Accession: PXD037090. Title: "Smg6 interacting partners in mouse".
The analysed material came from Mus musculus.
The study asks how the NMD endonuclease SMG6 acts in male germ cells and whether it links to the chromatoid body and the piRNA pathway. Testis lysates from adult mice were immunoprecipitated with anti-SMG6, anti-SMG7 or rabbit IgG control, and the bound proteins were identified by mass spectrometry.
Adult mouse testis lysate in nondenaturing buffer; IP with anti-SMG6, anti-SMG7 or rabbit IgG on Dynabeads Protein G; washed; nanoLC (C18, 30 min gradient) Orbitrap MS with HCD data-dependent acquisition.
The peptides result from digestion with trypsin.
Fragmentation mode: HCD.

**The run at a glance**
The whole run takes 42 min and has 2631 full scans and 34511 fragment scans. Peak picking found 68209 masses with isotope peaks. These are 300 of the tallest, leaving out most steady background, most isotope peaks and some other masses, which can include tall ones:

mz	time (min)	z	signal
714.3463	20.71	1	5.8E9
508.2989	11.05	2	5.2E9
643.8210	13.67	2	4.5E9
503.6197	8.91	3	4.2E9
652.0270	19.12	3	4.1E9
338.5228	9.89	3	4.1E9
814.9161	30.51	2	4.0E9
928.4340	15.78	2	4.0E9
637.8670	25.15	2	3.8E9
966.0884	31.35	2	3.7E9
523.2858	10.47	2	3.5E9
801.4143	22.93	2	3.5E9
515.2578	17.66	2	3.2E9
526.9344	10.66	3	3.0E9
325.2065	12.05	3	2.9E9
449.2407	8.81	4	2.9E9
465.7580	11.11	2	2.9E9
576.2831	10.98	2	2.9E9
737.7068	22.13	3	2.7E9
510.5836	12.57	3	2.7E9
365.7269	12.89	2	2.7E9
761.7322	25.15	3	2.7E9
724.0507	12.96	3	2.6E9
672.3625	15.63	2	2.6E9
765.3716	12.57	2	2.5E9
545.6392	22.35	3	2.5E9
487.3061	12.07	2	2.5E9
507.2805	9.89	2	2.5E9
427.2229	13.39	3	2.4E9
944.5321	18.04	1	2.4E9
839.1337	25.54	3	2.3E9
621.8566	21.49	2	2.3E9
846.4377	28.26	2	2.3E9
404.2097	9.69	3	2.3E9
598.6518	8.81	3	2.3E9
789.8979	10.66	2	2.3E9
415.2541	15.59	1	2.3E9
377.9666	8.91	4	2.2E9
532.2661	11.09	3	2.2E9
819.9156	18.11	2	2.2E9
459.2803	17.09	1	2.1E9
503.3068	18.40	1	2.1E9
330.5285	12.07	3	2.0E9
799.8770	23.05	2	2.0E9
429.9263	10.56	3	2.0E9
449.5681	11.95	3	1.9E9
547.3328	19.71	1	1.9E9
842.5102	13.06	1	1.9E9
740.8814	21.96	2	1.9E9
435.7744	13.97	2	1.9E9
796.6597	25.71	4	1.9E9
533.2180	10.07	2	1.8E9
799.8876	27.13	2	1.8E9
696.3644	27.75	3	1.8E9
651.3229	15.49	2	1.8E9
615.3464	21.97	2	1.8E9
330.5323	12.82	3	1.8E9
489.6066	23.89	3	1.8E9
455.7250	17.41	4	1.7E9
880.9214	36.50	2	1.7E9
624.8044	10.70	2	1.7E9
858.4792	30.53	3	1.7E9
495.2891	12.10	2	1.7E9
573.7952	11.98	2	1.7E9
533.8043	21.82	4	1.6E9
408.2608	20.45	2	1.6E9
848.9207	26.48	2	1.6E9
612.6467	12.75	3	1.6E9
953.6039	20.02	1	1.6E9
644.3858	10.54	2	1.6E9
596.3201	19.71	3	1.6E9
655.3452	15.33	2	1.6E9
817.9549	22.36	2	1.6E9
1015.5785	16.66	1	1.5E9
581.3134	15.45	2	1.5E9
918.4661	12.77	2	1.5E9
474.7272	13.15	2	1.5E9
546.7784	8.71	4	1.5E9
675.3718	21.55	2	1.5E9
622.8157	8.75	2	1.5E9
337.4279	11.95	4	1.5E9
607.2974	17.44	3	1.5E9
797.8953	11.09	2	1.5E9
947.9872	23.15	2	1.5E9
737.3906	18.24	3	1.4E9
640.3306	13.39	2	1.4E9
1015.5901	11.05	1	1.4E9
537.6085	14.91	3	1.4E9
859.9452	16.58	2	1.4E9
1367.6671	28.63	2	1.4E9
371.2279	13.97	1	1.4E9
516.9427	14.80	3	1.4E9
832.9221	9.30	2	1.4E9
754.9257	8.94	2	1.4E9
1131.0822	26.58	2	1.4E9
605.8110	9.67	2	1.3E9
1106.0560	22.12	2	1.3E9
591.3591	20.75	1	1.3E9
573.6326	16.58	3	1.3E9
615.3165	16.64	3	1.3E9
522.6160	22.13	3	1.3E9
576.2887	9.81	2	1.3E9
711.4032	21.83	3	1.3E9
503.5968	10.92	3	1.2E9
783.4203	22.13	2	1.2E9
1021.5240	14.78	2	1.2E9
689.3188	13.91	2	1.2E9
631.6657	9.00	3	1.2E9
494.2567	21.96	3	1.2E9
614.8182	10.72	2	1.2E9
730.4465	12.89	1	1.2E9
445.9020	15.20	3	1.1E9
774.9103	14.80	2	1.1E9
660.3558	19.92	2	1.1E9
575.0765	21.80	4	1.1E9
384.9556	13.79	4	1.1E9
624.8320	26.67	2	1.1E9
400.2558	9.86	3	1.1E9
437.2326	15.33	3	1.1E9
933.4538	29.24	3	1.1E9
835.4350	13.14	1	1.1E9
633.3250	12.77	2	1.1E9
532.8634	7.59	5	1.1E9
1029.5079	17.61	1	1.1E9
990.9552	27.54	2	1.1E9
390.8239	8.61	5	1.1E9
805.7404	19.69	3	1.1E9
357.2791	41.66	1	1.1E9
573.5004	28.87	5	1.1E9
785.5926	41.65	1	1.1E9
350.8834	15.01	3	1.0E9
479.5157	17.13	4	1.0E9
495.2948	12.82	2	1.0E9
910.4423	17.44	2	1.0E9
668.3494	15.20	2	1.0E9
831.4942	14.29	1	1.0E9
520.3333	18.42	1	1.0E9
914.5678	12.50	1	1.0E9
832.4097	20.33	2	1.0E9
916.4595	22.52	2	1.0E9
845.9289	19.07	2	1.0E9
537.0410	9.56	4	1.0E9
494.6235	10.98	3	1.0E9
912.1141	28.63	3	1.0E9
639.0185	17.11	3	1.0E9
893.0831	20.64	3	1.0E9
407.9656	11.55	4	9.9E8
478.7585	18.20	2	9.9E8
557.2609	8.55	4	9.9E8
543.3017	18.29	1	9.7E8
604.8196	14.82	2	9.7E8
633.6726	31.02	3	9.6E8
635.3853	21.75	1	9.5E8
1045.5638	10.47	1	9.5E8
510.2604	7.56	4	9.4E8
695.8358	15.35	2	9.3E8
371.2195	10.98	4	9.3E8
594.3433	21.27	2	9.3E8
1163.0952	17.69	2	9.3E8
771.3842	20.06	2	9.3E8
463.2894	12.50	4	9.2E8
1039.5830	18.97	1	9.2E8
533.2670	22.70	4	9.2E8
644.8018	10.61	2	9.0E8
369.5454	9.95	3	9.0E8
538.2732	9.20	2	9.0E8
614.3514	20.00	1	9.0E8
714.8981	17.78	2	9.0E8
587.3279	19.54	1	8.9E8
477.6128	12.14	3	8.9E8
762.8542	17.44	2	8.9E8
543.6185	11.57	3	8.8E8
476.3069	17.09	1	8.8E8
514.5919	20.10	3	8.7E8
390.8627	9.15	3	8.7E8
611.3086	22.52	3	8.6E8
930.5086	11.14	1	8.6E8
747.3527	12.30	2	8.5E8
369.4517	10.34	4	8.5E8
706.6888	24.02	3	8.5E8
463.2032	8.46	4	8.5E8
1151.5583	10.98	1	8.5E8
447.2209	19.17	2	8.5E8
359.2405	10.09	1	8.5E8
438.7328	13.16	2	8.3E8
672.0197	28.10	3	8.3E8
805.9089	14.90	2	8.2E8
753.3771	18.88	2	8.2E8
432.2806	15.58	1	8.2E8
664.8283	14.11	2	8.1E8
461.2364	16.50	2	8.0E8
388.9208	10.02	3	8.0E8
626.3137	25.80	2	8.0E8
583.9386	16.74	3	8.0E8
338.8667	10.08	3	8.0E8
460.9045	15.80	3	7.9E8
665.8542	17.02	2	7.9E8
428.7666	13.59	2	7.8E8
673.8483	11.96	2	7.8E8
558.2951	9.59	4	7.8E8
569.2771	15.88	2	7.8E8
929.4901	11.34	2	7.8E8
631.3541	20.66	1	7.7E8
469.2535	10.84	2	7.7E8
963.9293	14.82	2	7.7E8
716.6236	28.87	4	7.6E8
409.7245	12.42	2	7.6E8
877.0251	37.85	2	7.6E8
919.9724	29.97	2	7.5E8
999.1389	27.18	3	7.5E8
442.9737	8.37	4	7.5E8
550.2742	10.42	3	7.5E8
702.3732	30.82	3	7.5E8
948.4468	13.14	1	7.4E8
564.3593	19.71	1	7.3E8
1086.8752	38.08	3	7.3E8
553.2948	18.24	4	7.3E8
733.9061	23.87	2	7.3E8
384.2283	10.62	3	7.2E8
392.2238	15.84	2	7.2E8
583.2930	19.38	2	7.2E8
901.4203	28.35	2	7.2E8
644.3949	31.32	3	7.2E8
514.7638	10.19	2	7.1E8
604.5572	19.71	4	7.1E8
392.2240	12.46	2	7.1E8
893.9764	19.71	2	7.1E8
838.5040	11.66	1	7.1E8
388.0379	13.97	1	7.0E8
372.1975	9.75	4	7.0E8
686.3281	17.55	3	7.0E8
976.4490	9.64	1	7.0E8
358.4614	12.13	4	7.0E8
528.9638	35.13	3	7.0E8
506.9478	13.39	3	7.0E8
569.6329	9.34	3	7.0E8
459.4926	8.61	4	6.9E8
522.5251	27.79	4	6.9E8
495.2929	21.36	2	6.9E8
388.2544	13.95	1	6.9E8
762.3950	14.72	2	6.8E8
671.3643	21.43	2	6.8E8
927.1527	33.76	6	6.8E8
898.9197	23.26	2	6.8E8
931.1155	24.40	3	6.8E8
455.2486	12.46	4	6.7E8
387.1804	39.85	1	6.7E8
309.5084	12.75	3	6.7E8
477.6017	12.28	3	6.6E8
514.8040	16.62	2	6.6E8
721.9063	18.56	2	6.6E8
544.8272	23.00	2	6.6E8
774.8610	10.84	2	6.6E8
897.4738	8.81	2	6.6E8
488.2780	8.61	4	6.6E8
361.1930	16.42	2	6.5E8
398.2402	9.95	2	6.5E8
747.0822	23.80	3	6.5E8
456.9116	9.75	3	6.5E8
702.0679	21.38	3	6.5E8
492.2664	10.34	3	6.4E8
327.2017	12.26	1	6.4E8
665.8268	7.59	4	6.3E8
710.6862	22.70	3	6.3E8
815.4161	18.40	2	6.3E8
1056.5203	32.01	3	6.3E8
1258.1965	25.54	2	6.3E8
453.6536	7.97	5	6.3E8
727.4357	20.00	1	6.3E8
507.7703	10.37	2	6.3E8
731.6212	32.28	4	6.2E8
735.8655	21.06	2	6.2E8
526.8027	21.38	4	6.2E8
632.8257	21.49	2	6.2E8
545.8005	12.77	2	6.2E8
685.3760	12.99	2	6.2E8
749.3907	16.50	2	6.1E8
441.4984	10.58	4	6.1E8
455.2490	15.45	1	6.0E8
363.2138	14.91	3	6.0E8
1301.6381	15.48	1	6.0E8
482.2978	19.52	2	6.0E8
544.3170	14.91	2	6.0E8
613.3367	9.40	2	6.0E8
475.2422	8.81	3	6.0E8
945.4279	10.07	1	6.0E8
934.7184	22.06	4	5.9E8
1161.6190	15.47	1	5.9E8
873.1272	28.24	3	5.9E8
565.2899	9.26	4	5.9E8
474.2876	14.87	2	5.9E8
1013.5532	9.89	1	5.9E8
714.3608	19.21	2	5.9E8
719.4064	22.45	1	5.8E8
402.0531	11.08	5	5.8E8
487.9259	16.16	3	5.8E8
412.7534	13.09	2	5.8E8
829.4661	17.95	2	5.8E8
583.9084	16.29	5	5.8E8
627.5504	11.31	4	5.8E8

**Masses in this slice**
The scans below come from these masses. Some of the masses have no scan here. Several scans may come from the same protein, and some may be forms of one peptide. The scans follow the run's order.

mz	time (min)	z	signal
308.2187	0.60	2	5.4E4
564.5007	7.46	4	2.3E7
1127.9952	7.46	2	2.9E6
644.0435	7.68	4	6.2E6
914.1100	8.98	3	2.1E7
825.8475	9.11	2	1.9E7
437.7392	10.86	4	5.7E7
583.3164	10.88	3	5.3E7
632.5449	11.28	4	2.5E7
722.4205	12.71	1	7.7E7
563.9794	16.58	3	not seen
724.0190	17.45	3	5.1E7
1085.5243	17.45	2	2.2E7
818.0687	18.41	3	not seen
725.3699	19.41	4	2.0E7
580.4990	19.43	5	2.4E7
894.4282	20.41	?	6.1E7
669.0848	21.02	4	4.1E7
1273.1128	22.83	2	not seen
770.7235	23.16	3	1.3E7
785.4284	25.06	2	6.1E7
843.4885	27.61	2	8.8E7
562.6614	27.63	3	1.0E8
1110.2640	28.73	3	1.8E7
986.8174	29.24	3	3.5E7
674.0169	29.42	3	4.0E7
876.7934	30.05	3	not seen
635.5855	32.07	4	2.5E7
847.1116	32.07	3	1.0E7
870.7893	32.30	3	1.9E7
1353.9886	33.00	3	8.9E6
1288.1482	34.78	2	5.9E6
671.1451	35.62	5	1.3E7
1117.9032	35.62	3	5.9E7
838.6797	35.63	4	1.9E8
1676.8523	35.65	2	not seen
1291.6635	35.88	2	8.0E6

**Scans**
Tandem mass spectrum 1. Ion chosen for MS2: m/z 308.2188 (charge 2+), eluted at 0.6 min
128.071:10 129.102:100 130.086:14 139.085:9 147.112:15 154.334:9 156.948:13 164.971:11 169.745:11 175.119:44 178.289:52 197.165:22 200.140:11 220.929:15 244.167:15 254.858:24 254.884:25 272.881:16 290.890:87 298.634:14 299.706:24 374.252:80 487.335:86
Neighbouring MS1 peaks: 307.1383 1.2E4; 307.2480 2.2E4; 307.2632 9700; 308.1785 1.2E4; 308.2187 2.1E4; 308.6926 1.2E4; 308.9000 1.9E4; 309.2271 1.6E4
Leading candidate: not identified

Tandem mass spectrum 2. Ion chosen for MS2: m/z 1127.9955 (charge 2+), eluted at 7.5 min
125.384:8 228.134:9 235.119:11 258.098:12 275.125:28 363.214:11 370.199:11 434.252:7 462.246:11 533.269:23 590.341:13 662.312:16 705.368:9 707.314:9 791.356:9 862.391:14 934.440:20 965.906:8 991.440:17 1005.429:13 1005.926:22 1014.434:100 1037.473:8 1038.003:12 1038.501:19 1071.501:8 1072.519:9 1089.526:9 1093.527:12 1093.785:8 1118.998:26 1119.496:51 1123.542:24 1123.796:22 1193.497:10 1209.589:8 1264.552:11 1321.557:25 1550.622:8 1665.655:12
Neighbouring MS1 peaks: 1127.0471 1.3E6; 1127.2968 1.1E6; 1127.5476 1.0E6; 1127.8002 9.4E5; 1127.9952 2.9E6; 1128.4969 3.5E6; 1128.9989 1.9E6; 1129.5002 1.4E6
Leading candidate: LNPHKDNDGASDEAEEGGSQGK
Confidence in the match: 0.99
Identified fragments: b2 = 228.134; internal PH = 235.119; internal PHK = 363.214; a4 = 434.252; b4 = 462.246; y6 = 533.269; b5 = 590.341; y7 = 662.312; b6 = 705.368; internal PHKDND = 707.314; y8 = 791.356; y9 = 862.391; b8 = 934.440; y19++ = 965.906; y20-H2O++ = 1005.429; y20-NH3++ = 1005.926; y20++ = 1014.434; p-H2O++ = 1118.998; p-H2O++ 13C = 1119.496; y12 = 1193.497; b12 = 1264.552; y14 = 1321.557; y16 = 1550.622; y17 = 1665.655

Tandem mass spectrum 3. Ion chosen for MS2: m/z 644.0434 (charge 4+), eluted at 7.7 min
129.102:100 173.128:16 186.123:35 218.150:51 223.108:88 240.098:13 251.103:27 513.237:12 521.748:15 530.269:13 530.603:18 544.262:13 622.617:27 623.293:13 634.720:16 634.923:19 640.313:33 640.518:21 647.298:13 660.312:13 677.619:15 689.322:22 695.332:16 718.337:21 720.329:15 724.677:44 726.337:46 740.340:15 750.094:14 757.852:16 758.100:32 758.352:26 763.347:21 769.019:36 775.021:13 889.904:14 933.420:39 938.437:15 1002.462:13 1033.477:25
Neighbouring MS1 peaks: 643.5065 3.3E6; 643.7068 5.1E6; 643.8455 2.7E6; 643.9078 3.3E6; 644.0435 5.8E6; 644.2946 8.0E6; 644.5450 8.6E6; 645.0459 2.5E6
Leading candidate: SYEQSLSDSSSHSQDKHHEKEK
Confidence in the match: 0.60
Identified fragments: y1-H2O = 129.102; a2 = 223.108; b2 = 251.103; y16+++ = 622.617; y17+++ = 660.312; y18+++ = 689.322; y20+++ = 775.021; y15++ = 889.904; y16++ = 933.420; y18++ = 1033.477

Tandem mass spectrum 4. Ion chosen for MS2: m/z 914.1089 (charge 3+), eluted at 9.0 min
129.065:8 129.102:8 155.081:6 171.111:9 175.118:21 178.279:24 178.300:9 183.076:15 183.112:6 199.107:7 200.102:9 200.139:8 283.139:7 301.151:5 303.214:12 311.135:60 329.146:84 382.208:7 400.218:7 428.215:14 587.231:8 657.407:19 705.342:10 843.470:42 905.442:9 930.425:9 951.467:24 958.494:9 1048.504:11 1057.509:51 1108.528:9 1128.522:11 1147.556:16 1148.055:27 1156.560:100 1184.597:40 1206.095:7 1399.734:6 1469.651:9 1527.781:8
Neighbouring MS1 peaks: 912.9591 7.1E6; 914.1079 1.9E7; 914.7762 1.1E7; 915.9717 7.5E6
Leading candidate: EAQVPTPDTGTDQSKPEN(deam)GEPKEKR at M+1
Confidence in the match: 0.90
Identified fragments: internal PT-CO = 171.111; y1 = 175.118; b2-H2O = 183.076; internal PT = 199.107; internal AQ = 200.102; a3 = 301.151; y2 = 303.214; b3-H2O = 311.135; b3 = 329.146; a4 = 400.218; b4 = 428.215; internal PDTGTD = 587.231; y5 = 657.407; y7 = 843.470; y17++ = 951.467; y8 = 958.494; y19-H2O++ = 1048.504; y19++ = 1057.509; y21-H2O++ = 1147.556; y21-NH3++ = 1148.055; y21++ = 1156.560; y10 = 1184.597; y22++ = 1206.095; y12 = 1399.734; y13 = 1527.781

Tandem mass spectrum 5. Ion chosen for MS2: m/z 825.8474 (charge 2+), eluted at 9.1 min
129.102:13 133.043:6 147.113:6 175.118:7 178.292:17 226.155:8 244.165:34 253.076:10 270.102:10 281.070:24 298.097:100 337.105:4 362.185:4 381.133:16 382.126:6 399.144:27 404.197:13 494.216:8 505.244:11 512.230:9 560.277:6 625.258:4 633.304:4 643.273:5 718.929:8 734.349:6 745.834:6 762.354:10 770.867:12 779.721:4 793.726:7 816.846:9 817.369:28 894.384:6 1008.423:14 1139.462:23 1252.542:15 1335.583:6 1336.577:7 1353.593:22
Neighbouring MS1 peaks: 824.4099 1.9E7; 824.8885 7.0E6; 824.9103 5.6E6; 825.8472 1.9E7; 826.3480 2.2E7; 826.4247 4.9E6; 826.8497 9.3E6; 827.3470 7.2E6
Leading candidate: C(cam)HTIMNC(cam)TQTC(cam)PK
Confidence in the match: 0.99
Identified fragments: y1-H2O = 129.102; a1 = 133.043; y1 = 147.113; y2-H2O = 226.155; y2 = 244.165; a2 = 270.102; b2 = 298.097; b3-H2O = 381.133; b3 = 399.144; y3 = 404.197; b4-H2O = 494.216; y4 = 505.244; b4 = 512.230; b5-H2O = 625.258; y5 = 633.304; b5 = 643.273; y6 = 734.349; y12++ = 745.834; p-H2O++ = 816.846; y7 = 894.384; y8 = 1008.423; y9 = 1139.462; y10 = 1252.542; y11-H2O = 1335.583; y11-NH3 = 1336.577; y11 = 1353.593

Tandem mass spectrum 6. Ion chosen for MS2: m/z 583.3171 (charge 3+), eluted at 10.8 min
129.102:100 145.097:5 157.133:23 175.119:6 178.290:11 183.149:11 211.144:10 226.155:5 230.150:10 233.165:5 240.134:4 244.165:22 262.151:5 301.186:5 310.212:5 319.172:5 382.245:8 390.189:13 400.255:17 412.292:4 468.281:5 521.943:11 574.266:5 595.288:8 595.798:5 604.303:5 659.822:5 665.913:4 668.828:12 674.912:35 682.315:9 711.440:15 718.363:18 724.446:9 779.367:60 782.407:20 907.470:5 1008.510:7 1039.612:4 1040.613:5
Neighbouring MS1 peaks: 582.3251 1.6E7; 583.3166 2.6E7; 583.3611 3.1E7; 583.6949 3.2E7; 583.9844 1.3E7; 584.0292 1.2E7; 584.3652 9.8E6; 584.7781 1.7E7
Leading candidate: AIKVEQATKPSFESGR
Confidence in the match: 0.99
Identified fragments: a2 = 157.133; y1 = 175.119; y3 = 319.172; y7++ = 390.189; b4 = 412.292; y14+++ = 521.943; y5 = 595.288; y11-NH3++ = 595.798; y11++ = 604.303; y12-H2O++ = 659.822; y12++ = 668.828; y6 = 682.315; y13++ = 718.363; y7 = 779.367; y14++ = 782.407; y8 = 907.470; y9 = 1008.510
Likely interfering peptide: ATKVPLVAEKPLKEPK (3+), giving y2 = 244.165; b3 = 301.186; b4 = 400.255; y6 = 711.440; y9 = 1039.612

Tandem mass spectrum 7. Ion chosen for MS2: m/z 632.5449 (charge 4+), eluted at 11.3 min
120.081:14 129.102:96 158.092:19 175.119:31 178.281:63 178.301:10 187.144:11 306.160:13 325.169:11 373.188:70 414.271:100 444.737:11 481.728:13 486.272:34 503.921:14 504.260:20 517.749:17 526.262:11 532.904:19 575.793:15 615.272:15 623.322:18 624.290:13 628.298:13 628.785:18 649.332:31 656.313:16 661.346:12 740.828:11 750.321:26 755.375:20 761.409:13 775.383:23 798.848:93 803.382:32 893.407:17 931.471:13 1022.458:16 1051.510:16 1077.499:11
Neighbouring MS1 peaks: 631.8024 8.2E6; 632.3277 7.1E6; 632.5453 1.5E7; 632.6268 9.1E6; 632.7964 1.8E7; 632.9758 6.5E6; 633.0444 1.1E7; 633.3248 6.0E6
Leading candidate: RQQEGGFKPNYMENREQEMR
Confidence in the match: 0.90
Identified fragments: imm F = 120.081; y1-NH3 = 158.092; y1 = 175.119; y2 = 306.160; y7++ = 481.728; y12+++ = 532.904; b6 = 656.313; y11++ = 750.321; a7 = 775.383; y12++ = 798.848; b7 = 803.382; b8 = 931.471

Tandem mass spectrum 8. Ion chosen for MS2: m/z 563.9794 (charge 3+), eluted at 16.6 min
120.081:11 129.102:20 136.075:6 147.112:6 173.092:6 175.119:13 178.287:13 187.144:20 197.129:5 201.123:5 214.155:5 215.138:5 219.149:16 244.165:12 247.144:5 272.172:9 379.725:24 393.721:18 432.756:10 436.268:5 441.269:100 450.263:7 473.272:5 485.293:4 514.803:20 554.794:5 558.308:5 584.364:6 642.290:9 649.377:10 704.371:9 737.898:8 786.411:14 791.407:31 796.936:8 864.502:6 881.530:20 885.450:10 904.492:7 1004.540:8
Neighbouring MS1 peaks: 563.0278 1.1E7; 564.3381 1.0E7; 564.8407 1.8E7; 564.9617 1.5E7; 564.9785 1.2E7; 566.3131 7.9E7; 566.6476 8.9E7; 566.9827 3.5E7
Leading candidate: TLDLNKPGLYTPQTK at M+1
Confidence in the match: 0.80
Identified fragments: y1-H2O = 129.102; imm Y = 136.075; y1 = 147.112; a2 = 187.144; b2-H2O = 197.129; b2 = 215.138; y4 = 473.272; b10++ = 558.308; y13++ = 737.898; y9 = 1004.540

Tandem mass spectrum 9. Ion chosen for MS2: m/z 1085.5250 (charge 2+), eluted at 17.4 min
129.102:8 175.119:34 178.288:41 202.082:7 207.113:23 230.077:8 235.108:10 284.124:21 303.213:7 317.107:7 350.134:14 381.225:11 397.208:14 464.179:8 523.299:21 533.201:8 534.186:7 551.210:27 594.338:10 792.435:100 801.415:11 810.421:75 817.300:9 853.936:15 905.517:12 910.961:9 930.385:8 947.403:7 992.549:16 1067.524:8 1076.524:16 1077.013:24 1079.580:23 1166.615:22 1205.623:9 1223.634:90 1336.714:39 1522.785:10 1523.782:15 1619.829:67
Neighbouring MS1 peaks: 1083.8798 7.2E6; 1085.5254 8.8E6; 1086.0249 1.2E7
Leading candidate: SFDNSPGELGSSSLPTAGYKR
Confidence in the match: 0.99
Identified fragments: y1 = 175.119; internal NS = 202.082; a2 = 207.113; internal DN = 230.077; b2 = 235.108; internal PGE = 284.124; y2 = 303.213; internal DNS = 317.107; b3 = 350.134; internal PGEL = 397.208; b4 = 464.179; y4 = 523.299; b5-H2O = 533.201; b5-NH3 = 534.186; b5 = 551.210; y5 = 594.338; y7 = 792.435; y16-H2O++ = 801.415; y16++ = 810.421; b8-NH3 = 817.300; y17++ = 853.936; y8 = 905.517; y18++ = 910.961; b9-NH3 = 930.385; b9 = 947.403; y9 = 992.549; p-H2O++ = 1076.524; p-NH3++ = 1077.013; y10 = 1079.580; y11 = 1166.615; y12-H2O = 1205.623; y12 = 1223.634; y13 = 1336.714; y15 = 1522.785; y15 13C = 1523.782; y16 = 1619.829

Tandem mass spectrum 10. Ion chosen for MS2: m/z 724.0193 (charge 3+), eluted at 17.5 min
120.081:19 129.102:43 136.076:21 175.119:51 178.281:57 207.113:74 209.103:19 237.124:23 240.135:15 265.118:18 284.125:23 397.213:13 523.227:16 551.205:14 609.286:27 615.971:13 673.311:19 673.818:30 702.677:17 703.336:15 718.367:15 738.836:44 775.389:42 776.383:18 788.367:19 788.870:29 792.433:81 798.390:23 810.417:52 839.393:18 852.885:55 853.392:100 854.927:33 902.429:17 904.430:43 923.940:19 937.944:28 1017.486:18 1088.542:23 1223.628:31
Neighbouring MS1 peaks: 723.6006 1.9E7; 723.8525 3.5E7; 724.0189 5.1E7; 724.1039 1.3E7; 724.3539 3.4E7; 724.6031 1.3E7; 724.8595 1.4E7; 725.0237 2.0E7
The same neutral mass as scan 9, at another charge and at about the same time. Recurring here: that scan's b5, y1, y7, y12 and y16++.
Leading candidate: SFDNSPGELGSSSLPTAGYKR
Confidence in the match: 0.60
Identified fragments: imm F = 120.081; imm Y = 136.076; y1 = 175.119; a2 = 207.113; b5 = 551.205; y7 = 792.433; y16++ = 810.417; y12 = 1223.628

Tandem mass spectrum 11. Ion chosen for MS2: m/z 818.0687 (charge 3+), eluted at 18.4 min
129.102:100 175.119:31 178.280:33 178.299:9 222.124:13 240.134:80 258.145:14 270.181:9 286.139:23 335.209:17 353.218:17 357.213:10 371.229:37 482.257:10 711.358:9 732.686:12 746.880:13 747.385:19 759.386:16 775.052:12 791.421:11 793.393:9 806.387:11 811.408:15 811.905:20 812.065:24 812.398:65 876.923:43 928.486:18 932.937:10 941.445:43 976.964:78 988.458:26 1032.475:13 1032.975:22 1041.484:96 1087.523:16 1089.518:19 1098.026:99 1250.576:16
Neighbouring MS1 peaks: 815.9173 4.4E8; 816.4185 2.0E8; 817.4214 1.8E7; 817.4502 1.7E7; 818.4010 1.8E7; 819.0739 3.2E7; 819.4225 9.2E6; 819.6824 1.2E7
Leading candidate: EKLEAEMEAARHEHQLMLMR
Confidence in the match: 0.99
Identified fragments: y1 = 175.119; b2-H2O = 240.134; b2 = 258.145; b3-H2O = 353.218; b3 = 371.229; b4-H2O = 482.257; y11++ = 711.358; y12++ = 746.880; y12++ 13C = 747.385; y19+++ = 775.052; y6 = 791.421; y13++ = 811.408; y13++ 13C = 811.905; p-H2O+++ = 812.065; p-NH3+++ = 812.398; y14++ = 876.923; y7 = 928.486; y15-NH3++ = 932.937; y15++ = 941.445; y16++ = 976.964; y17-H2O++ = 1032.475; y17-NH3++ = 1032.975; y17++ = 1041.484; y18-NH3++ = 1089.518; y18++ = 1098.026
Likely interfering peptide: LGDVYVNDAFGTAHR (2+), giving b3 = 286.139; y7 = 759.386; y9 = 988.458; y10 = 1087.523

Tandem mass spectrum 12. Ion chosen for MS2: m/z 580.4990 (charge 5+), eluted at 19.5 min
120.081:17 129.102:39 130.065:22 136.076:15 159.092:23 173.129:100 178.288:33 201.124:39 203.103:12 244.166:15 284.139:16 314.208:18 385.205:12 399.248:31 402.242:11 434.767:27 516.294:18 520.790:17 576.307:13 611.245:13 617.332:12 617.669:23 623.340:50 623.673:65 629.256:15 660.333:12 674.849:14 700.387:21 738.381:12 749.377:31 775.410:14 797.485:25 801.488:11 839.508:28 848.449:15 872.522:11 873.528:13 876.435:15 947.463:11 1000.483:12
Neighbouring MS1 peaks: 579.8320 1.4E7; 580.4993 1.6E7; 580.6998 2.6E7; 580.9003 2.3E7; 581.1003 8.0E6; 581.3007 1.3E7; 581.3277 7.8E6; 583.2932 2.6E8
Leading candidate: TVTTPWTEDPRLFADQGDAPAEKKPK
Confidence in the match: 0.90
Identified fragments: imm F = 120.081; y1-H2O = 129.102; imm W = 159.092; a2 = 173.129; b2 = 201.124; internal TT = 203.103; y2 = 244.166; internal PW = 284.139; b4-H2O = 385.205; y7++ = 399.248; y8++ = 434.767; y10++ = 520.790; y11-NH3++ = 576.307; y17+++ = 623.340; y17+++ 13C = 623.673; internal PWTED = 629.256; y20+++ = 738.381; y7 = 797.485

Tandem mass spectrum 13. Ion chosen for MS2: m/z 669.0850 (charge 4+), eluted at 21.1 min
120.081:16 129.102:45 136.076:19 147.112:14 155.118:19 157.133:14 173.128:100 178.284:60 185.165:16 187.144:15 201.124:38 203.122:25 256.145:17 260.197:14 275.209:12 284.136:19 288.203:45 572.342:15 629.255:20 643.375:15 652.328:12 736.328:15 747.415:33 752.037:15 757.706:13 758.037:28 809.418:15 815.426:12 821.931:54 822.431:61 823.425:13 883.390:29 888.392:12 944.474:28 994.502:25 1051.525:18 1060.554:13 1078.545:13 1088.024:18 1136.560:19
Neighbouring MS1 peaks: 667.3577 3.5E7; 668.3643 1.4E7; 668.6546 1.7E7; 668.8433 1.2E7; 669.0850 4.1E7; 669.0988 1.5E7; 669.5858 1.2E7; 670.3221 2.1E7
Leading candidate: TVTTPWTEDPRLFADQGDAPAEKK
Confidence in the match: 0.90
Identified fragments: imm F = 120.081; y1-H2O = 129.102; y1 = 147.112; a2 = 173.128; b2 = 201.124; y2 = 275.209; y5 = 572.342; internal PWTED = 629.255; y6 = 643.375; y20+++ = 757.706; y20+++ 13C = 758.037; y8 = 815.426; y15++ = 821.931; y15++ 13C = 822.431; y18++ = 994.502; y19-H2O++ = 1078.545

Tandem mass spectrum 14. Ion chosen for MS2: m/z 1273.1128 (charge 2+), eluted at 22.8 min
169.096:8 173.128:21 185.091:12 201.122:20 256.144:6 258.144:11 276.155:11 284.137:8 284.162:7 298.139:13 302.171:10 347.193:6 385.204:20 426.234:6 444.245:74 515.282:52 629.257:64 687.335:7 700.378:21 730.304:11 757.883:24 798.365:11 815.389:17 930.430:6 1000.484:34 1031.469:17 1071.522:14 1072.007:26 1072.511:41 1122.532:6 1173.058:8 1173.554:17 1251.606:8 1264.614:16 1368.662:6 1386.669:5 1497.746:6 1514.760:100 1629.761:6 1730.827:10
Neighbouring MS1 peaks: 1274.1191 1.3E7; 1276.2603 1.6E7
Relative to scan 13, this peptide measures about 128.10 Da lighter. The peaks in common include that scan's b2. Shifted by that mass, divided by the ion's charge: scan 13's y5 to 444.245 (y4 here), y6 to 515.282 (y5 here), y8 to 687.335 (y7 here), y15++ to 757.883 (y14++ here).
Leading candidate: TVTTPWTEDPRLFADQGDAPAEK
Confidence in the match: 0.99
Identified fragments: internal AP = 169.096; a2 = 173.128; b2 = 201.122; internal PW-CO = 256.144; y2-H2O = 258.144; y2 = 276.155; internal PW = 284.137; b3-H2O = 284.162; internal PAE = 298.139; b3 = 302.171; y3 = 347.193; b4-H2O = 385.204; y4-H2O = 426.234; y4 = 444.245; y5 = 515.282; internal PWTED = 629.257; y7 = 687.335; internal PRLFAD = 700.378; y14++ = 757.883; y8-NH3 = 798.365; y8 = 815.389; b9 = 1031.469; y19++ = 1072.007; y19++ 13C = 1072.511; y20++ = 1122.532; y21++ = 1173.058; y21++ 13C = 1173.554; y14 = 1514.760; b15 = 1730.827

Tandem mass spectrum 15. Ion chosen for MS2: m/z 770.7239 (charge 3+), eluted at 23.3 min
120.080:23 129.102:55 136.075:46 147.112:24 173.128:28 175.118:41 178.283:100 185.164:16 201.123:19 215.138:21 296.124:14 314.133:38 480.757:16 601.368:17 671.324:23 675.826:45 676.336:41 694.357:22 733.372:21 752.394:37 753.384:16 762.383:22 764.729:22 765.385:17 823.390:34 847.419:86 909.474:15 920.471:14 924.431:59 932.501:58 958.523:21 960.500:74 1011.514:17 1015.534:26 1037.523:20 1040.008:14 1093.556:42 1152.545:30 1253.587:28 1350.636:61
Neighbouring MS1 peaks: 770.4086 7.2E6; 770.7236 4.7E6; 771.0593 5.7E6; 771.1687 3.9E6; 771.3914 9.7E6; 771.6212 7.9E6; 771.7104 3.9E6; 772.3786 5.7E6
Leading candidate: C(cam)RLFVGNLPTDITEEDFKR
Confidence in the match: 0.99
Identified fragments: imm F = 120.080; y1 = 175.118; internal IT = 215.138; internal PTD-H2O = 296.124; internal PTD = 314.133; b8++ = 480.757; y11++ = 675.826; y5-H2O = 676.336; y5 = 694.357; b6 = 733.372; p-H2O+++ = 764.729; y6 = 823.390; b7 = 847.419; y7 = 924.431; a8 = 932.501; b8 = 960.500; y8 = 1037.523; y9 = 1152.545; y10 = 1253.587; y11 = 1350.636

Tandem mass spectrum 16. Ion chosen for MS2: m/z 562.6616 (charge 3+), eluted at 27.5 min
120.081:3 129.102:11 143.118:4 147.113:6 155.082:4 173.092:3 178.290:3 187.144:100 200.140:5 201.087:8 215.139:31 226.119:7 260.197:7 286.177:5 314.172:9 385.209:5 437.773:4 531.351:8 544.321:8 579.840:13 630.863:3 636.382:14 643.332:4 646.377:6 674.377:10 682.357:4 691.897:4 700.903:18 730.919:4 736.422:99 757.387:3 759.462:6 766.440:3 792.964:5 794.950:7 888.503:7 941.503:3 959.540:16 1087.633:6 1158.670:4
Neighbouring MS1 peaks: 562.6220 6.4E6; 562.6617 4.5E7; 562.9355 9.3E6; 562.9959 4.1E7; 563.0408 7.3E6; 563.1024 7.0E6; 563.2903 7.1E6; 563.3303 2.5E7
Leading candidate: TLAEIAKAELDGTILK
Confidence in the match: 0.99
Identified fragments: y1-H2O = 129.102; y1 = 147.113; internal AE-CO = 173.092; y3++ = 187.144; internal AK = 200.140; internal AE = 201.087; b2 = 215.139; y2 = 260.197; b3 = 286.177; internal LAE = 314.172; internal AEIA = 385.209; y5 = 531.351; y10++ = 544.321; y11++ = 579.840; y12++ = 636.382; y6 = 646.377; y13-H2O++ = 691.897; y13++ = 700.903; y14++ = 736.422; y7 = 759.462; y15++ = 792.964; y8 = 888.503; y9 = 959.540; y10 = 1087.633; y11 = 1158.670

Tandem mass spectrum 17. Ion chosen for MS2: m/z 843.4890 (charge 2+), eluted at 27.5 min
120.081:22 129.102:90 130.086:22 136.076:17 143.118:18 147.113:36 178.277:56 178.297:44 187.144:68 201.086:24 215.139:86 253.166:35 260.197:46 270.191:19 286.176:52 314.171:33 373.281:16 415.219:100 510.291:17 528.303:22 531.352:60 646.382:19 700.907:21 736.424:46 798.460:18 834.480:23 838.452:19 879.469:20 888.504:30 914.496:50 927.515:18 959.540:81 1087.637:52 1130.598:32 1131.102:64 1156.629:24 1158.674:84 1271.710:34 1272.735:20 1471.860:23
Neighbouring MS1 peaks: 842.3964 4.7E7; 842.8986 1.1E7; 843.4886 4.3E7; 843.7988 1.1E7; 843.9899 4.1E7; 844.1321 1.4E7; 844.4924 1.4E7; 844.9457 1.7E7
The same neutral mass as scan 16, at another charge and at about the same time. Shared peaks include that scan's y5, y6, y8, y9, y10, y11, y13++ and y14++.
Leading candidate: TLAEIAKAELDGTILK
Confidence in the match: 0.99
Identified fragments: y1-H2O = 129.102; y1-NH3 = 130.086; y1 = 147.113; a2 = 187.144; internal AE = 201.086; b2 = 215.139; y2 = 260.197; b3 = 286.176; internal LAE = 314.171; y3 = 373.281; b4 = 415.219; b5-H2O = 510.291; b5 = 528.303; y5 = 531.352; y6 = 646.382; y13++ = 700.907; y14++ = 736.424; p-H2O++ = 834.480; y8 = 888.504; b9 = 927.515; y9 = 959.540; y10 = 1087.637; y11 = 1158.674

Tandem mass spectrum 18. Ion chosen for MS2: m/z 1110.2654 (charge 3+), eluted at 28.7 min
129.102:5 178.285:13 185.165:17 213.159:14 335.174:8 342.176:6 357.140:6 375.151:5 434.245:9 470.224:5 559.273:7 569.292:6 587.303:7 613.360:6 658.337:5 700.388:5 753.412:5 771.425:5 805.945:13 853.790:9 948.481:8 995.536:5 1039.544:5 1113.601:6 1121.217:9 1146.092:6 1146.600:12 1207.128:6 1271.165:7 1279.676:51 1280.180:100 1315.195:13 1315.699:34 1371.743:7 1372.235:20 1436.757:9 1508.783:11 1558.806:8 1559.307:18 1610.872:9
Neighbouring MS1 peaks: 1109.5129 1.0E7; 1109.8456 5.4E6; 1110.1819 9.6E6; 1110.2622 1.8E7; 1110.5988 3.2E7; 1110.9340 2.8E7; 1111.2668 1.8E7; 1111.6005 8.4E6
Leading candidate: VLTGSELAPAVFFKEEPPRPLQNNFIVGMK
Confidence in the match: 0.90
Identified fragments: y1-H2O = 129.102; a2 = 185.165; b2 = 213.159; y3 = 335.174; internal TGSE = 375.151; y4 = 434.245; b6-H2O = 569.292; b6 = 587.303; b7 = 700.388; b8-H2O = 753.412; b8 = 771.425; y14++ = 805.945; b18-NH3++ = 948.481; y28+++ = 1039.544; y19++ = 1146.092; y10-NH3 = 1146.600; y22-NH3++ = 1271.165; y22++ = 1279.676; y22++ 13C = 1280.180; y23++ = 1315.195; y23++ 13C = 1315.699; y24++ = 1371.743; y24++ 13C = 1372.235; y28++ = 1558.806; y28++ 13C = 1559.307; y14 = 1610.872

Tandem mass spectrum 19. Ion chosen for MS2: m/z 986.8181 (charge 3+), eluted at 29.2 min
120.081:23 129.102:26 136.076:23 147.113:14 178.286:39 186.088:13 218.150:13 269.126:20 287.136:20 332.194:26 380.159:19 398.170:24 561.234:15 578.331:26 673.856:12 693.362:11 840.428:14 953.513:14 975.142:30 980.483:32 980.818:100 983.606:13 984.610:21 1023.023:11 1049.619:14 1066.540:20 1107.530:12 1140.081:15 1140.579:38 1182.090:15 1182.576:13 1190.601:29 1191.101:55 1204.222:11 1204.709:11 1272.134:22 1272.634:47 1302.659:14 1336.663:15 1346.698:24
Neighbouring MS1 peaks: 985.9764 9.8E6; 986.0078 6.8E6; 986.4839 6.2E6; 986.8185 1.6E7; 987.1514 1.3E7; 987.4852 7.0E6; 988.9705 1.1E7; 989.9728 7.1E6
Leading candidate: QGTQYTFSSIEREEYGKLFDFVNAK at M+1
Confidence in the match: 0.90
Identified fragments: imm F = 120.081; y1-H2O = 129.102; imm Y = 136.076; y1 = 147.113; b2 = 186.088; y2 = 218.150; b3-H2O = 269.126; b3 = 287.136; y3 = 332.194; b4-NH3 = 398.170; b5-NH3 = 561.234; y5 = 578.331; y6 = 693.362; y7 = 840.428; y8 = 953.513; p-H2O+++ = 980.483; p-NH3+++ = 980.818; y17++ = 1023.023; y18++ = 1066.540; y19++ = 1140.081; y19++ 13C = 1140.579; y20-NH3++ = 1182.090; y20++ = 1190.601; y20++ 13C = 1191.101; y21++ = 1272.134; y21++ 13C = 1272.634

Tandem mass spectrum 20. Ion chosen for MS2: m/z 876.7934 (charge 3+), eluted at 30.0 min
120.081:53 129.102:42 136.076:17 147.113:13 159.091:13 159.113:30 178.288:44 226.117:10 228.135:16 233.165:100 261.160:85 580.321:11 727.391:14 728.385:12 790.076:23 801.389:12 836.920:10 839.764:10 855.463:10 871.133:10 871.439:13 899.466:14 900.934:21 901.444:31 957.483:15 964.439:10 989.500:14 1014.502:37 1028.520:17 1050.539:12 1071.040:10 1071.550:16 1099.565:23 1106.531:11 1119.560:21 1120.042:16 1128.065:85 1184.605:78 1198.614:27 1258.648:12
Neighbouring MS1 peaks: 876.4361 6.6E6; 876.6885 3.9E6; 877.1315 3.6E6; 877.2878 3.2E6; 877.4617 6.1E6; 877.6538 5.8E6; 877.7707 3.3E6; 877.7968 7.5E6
Leading candidate: LFIGGLNTETN(deam)EKALEAVFGKYGR
Confidence in the match: 0.70
Identified fragments: imm F = 120.081; imm Y = 136.076; internal LN = 228.135; a2 = 233.165; b2 = 261.160; y5 = 580.321; y6 = 727.391; y22+++ = 790.076; y17++ = 957.483; y18++ = 1014.502; y19++ = 1071.040; y19++ 13C = 1071.550; y20++ = 1099.565; y21-NH3++ = 1119.560; y21++ = 1128.065; y22++ = 1184.605

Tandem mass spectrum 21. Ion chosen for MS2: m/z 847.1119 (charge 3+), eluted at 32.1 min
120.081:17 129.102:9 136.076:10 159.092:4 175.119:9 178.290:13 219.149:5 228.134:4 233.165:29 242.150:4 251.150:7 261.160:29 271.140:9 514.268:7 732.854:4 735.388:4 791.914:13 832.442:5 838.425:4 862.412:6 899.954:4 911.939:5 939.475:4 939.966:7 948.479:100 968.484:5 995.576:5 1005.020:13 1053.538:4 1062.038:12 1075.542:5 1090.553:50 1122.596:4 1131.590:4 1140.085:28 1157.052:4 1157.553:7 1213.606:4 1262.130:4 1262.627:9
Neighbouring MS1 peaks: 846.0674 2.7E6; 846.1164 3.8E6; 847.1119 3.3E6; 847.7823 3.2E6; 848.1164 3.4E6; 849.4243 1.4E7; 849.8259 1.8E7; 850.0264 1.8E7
Leading candidate: LFVGNLPTDITEEDFKRLFER
Confidence in the match: 0.99
Identified fragments: imm F = 120.081; y1 = 175.119; internal NL = 228.134; a2 = 233.165; b2 = 261.160; internal VGN = 271.140; b5-NH3 = 514.268; y12++ = 791.914; y14++ = 899.954; y15-NH3++ = 939.966; y15++ = 948.479; y7 = 995.576; y16++ = 1005.020; y17-NH3++ = 1053.538; y17++ = 1062.038; y18++ = 1090.553; y19++ = 1140.085; y20++ = 1213.606

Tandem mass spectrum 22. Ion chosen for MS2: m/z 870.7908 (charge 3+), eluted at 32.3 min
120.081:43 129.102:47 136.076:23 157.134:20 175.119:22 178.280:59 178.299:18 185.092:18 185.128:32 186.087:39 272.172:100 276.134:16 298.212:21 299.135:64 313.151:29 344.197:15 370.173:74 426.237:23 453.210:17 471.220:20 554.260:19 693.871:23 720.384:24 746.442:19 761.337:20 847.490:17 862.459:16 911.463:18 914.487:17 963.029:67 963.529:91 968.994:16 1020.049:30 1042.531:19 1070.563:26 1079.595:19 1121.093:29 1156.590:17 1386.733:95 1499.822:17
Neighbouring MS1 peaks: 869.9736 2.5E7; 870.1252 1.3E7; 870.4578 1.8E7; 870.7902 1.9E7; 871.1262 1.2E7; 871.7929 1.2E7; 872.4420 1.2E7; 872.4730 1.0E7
Leading candidate: (ac)-AANATTNPSQLLPLELVDKC(cam)IGSR
Confidence in the match: 0.90
Identified fragments: y1 = 175.119; b2 = 185.092; internal AN = 186.087; b3 = 299.135; internal TNP = 313.151; b4 = 370.173; internal PSQL = 426.237; b5-H2O = 453.210; b5 = 471.220; b6-H2O = 554.260; y12++ = 693.871; y6 = 720.384; y15-NH3++ = 862.459; y17++ = 963.029; y17++ 13C = 963.529; y18++ = 1020.049; y19++ = 1070.563; y20++ = 1121.093; y12 = 1386.733; y13 = 1499.822

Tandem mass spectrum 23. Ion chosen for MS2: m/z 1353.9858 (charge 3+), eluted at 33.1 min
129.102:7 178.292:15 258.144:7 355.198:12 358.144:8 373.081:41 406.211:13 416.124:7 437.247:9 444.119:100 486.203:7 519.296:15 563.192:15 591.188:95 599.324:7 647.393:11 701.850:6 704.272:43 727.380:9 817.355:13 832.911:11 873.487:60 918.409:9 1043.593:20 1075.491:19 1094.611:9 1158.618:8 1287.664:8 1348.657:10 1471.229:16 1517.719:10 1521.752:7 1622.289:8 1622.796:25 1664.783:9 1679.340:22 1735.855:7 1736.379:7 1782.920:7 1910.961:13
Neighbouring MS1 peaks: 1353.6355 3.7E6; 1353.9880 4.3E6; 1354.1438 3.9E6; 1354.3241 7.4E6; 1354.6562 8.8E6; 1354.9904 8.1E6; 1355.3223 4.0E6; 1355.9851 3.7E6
Leading candidate: C(pyrocam)GDGAFLLTTTPRPVIVEPMEQFDDEDGLPEKLMQK
Confidence in the match: 0.35
Identified fragments: y1-H2O = 129.102; y2-NH3 = 258.144; internal PEK = 355.198; internal EPM = 358.144; b4 = 373.081; y3 = 406.211; a5 = 416.124; y7++ = 437.247; b5 = 444.119; internal PMEQ = 486.203; y4 = 519.296; a6 = 563.192; b6 = 591.188; internal PEKLM = 599.324; y5 = 647.393; y12++ = 701.850; b7 = 704.272; internal PEKLMQ = 727.380; b8 = 817.355; y7 = 873.487; b9 = 918.409; y9 = 1043.593; y18++ = 1075.491; y10 = 1158.618; y11 = 1287.664; y13 = 1517.719; y28++ = 1622.289; y28++ 13C = 1622.796; y14 = 1664.783; b18 = 1910.961

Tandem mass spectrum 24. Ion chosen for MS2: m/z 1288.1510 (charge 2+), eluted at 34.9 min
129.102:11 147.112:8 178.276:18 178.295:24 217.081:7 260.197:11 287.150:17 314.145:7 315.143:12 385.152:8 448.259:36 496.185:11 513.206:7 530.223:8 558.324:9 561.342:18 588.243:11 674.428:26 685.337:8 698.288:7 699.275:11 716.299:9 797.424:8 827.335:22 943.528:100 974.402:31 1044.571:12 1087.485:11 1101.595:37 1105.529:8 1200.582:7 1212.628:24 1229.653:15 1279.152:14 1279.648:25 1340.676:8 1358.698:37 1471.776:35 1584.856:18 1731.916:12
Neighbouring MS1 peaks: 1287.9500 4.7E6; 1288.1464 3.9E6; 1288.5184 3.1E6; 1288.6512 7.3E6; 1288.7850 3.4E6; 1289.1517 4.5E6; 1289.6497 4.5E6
Leading candidate: QWSEGQQFLLEQGTPGDILGMLK
Confidence in the match: 0.99
Identified fragments: y1-H2O = 129.102; y1 = 147.112; internal SE = 217.081; y2 = 260.197; a2 = 287.150; internal GQQ = 314.145; b2 = 315.143; b3-NH3 = 385.152; y4 = 448.259; b4-H2O = 513.206; y5 = 561.342; b5 = 588.243; y6 = 674.428; b6-H2O = 698.288; b6-NH3 = 699.275; b6 = 716.299; b7-NH3 = 827.335; y9 = 943.528; b8-NH3 = 974.402; y10 = 1044.571; b9-NH3 = 1087.485; y11 = 1101.595; b10-NH3 = 1200.582; y12-NH3 = 1212.628; y12 = 1229.653; p-H2O++ = 1279.152; p-NH3++ = 1279.648; y13-H2O = 1340.676; y13 = 1358.698; y14 = 1471.776; y15 = 1584.856; y16 = 1731.916

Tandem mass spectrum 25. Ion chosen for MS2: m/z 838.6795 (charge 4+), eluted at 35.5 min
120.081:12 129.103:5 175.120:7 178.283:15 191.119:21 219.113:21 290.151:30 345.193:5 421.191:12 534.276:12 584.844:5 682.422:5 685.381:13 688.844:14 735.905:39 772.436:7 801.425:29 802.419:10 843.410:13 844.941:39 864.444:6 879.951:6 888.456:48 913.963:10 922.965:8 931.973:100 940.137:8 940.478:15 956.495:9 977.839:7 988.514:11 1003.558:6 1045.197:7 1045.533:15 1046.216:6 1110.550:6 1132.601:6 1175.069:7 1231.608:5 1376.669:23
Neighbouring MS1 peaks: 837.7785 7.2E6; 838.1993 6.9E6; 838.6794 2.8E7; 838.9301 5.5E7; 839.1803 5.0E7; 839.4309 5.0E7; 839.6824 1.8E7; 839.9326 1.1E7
Leading candidate: AFAMIIDKLEEDISSSMTNSTAASRPPVTLR
Confidence in the match: 0.99
Identified fragments: imm F = 120.081; y1 = 175.120; a2 = 191.119; b2 = 219.113; b3 = 290.151; b4 = 421.191; b5 = 534.276; y11++ = 584.844; y6 = 682.422; y13++ = 685.381; b12++ = 688.844; y14++ = 735.905; y15++ = 801.425; y16++ = 844.941; y17-NH3++ = 879.951; y17++ = 888.456; y18-H2O++ = 922.965; y18++ = 931.973; y26+++ = 940.137; y26+++ 13C = 940.478; y27+++ = 977.839; y19++ = 988.514; b9 = 1003.558; y29+++ = 1045.197; y29+++ 13C = 1045.533; y21++ = 1110.550; b10 = 1132.601; y22++ = 1175.069; y23++ = 1231.608; b12 = 1376.669

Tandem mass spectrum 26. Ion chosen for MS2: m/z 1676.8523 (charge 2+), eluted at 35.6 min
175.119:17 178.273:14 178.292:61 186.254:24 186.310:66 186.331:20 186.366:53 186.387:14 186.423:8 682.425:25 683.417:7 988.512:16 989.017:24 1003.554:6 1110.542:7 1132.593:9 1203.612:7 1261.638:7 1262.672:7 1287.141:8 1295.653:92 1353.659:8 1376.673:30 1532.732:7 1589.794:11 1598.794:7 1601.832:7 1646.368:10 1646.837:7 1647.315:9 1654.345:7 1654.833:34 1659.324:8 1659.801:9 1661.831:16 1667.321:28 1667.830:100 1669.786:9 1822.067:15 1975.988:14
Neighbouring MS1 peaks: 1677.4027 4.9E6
Leading candidate: AFAMIIDKLEEDISSSMTNSTAASRPPVTLR at M+1
Confidence in the match: 0.90
Identified fragments: y1 = 175.119; y6 = 682.425; y19++ = 988.512; y19++ 13C = 989.017; b9 = 1003.554; y21++ = 1110.542; b10 = 1132.593; b11 = 1261.638; y24-NH3++ = 1287.141; y24++ = 1295.653; b12 = 1376.673; b29++ = 1532.732; y15 = 1601.832; p-H2O++ = 1667.321; p-NH3++ = 1667.830; y19 = 1975.988

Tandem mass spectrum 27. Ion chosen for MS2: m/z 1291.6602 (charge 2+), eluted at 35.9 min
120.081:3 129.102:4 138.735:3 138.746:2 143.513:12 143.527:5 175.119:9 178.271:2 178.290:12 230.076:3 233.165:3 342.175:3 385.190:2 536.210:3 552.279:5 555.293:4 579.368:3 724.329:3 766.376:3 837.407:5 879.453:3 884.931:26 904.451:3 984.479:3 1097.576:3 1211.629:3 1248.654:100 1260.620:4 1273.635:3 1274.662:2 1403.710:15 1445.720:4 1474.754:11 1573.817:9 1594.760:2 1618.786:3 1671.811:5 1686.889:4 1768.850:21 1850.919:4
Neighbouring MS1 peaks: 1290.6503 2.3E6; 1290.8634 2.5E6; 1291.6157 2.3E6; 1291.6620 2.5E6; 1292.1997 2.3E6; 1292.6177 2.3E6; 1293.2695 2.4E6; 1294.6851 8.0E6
Leading candidate: no peptide assigned

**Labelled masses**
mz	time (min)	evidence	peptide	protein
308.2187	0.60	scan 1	unknown	-
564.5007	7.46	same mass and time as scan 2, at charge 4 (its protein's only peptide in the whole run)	LNPHKDNDGASDEAEEGGSQGK	Ppm1b (rests on one peptide)
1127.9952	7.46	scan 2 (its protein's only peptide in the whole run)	LNPHKDNDGASDEAEEGGSQGK	Ppm1b (rests on one peptide)
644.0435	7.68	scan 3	SYEQSLSDSSSHSQDKHHEKEK (uncertain)	Mllt10, if the peptide is right
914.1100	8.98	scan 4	EAQVPTPDTGTDQSKPEN(deam)GEPKEKR at M+1	Scml2
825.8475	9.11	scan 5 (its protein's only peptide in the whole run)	C(cam)HTIMNC(cam)TQTC(cam)PK	Sdhb (rests on one peptide)
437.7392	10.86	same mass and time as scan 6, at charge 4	AIKVEQATKPSFESGR	Rbmxl1 (or a close relative)
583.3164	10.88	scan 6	AIKVEQATKPSFESGR	Rbmxl1 (or a close relative)
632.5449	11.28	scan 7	RQQEGGFKPNYMENREQEMR	Pspc1
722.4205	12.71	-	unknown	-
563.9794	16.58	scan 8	TLDLNKPGLYTPQTK at M+1 (uncertain)	-
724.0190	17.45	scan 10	SFDNSPGELGSSSLPTAGYKR (uncertain)	Mllt10, if the peptide is right
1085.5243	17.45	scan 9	SFDNSPGELGSSSLPTAGYKR	Mllt10
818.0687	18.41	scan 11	EKLEAEMEAARHEHQLMLMR	Pspc1
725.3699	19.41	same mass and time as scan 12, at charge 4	TVTTPWTEDPRLFADQGDAPAEKKPK	Scml2
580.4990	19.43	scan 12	TVTTPWTEDPRLFADQGDAPAEKKPK	Scml2
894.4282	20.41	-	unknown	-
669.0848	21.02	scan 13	TVTTPWTEDPRLFADQGDAPAEKK	Scml2
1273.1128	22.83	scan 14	TVTTPWTEDPRLFADQGDAPAEK	Scml2
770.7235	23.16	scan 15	C(cam)RLFVGNLPTDITEEDFKR	Pspc1
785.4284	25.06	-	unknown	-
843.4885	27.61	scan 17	TLAEIAKAELDGTILK	Pspc1
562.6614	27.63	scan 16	TLAEIAKAELDGTILK	Pspc1
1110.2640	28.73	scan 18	VLTGSELAPAVFFKEEPPRPLQNNFIVGMK	Scml2
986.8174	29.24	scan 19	QGTQYTFSSIEREEYGKLFDFVNAK at M+1	Ssrp1
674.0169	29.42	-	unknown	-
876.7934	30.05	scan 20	LFIGGLNTETN(deam)EKALEAVFGKYGR (uncertain)	Rbmxl1 (or a close relative), if the peptide is right
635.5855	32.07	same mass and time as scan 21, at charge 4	LFVGNLPTDITEEDFKRLFER	Pspc1
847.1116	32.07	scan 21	LFVGNLPTDITEEDFKRLFER	Pspc1
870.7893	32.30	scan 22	(ac)-AANATTNPSQLLPLELVDKC(cam)IGSR	Lsm5
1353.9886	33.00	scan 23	C(pyrocam)GDGAFLLTTTPRPVIVEPMEQFDDEDGLPEKLMQK (only a guess)	Pspc1, if the peptide is right
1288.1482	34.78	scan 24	QWSEGQQFLLEQGTPGDILGMLK	Mllt10
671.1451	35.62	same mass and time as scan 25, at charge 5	AFAMIIDKLEEDISSSMTNSTAASRPPVTLR	Pcbp2
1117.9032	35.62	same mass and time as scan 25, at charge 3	AFAMIIDKLEEDISSSMTNSTAASRPPVTLR	Pcbp2
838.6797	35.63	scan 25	AFAMIIDKLEEDISSSMTNSTAASRPPVTLR	Pcbp2
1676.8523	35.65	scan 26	AFAMIIDKLEEDISSSMTNSTAASRPPVTLR at M+1	Pcbp2
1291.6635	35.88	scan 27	unknown	-

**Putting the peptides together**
- Scans 4, 12, 13, 14 and 18: 5 peptides of Scm polycomb group protein like 2 (Scml2, B1AVB5). These scans cover residues 125-154, 363-386, 559-584 and 851-875 of its 905 residues.
- Scans 7, 11, 15, 16, 17 and 21: 5 peptides of Paraspeckle component 1 (Pspc1, Q8R326). These scans cover residues 81-103, 127-142, 301-320 and 373-392 of its 523 residues. Scan 23 may belong here too.
- Scans 9 and 24: 2 peptides of Protein AF-10 (Mllt10, O54826). These scans cover residues 432-452 and 725-747 of its 1068 residues. Scans 3 and 10 may belong here too.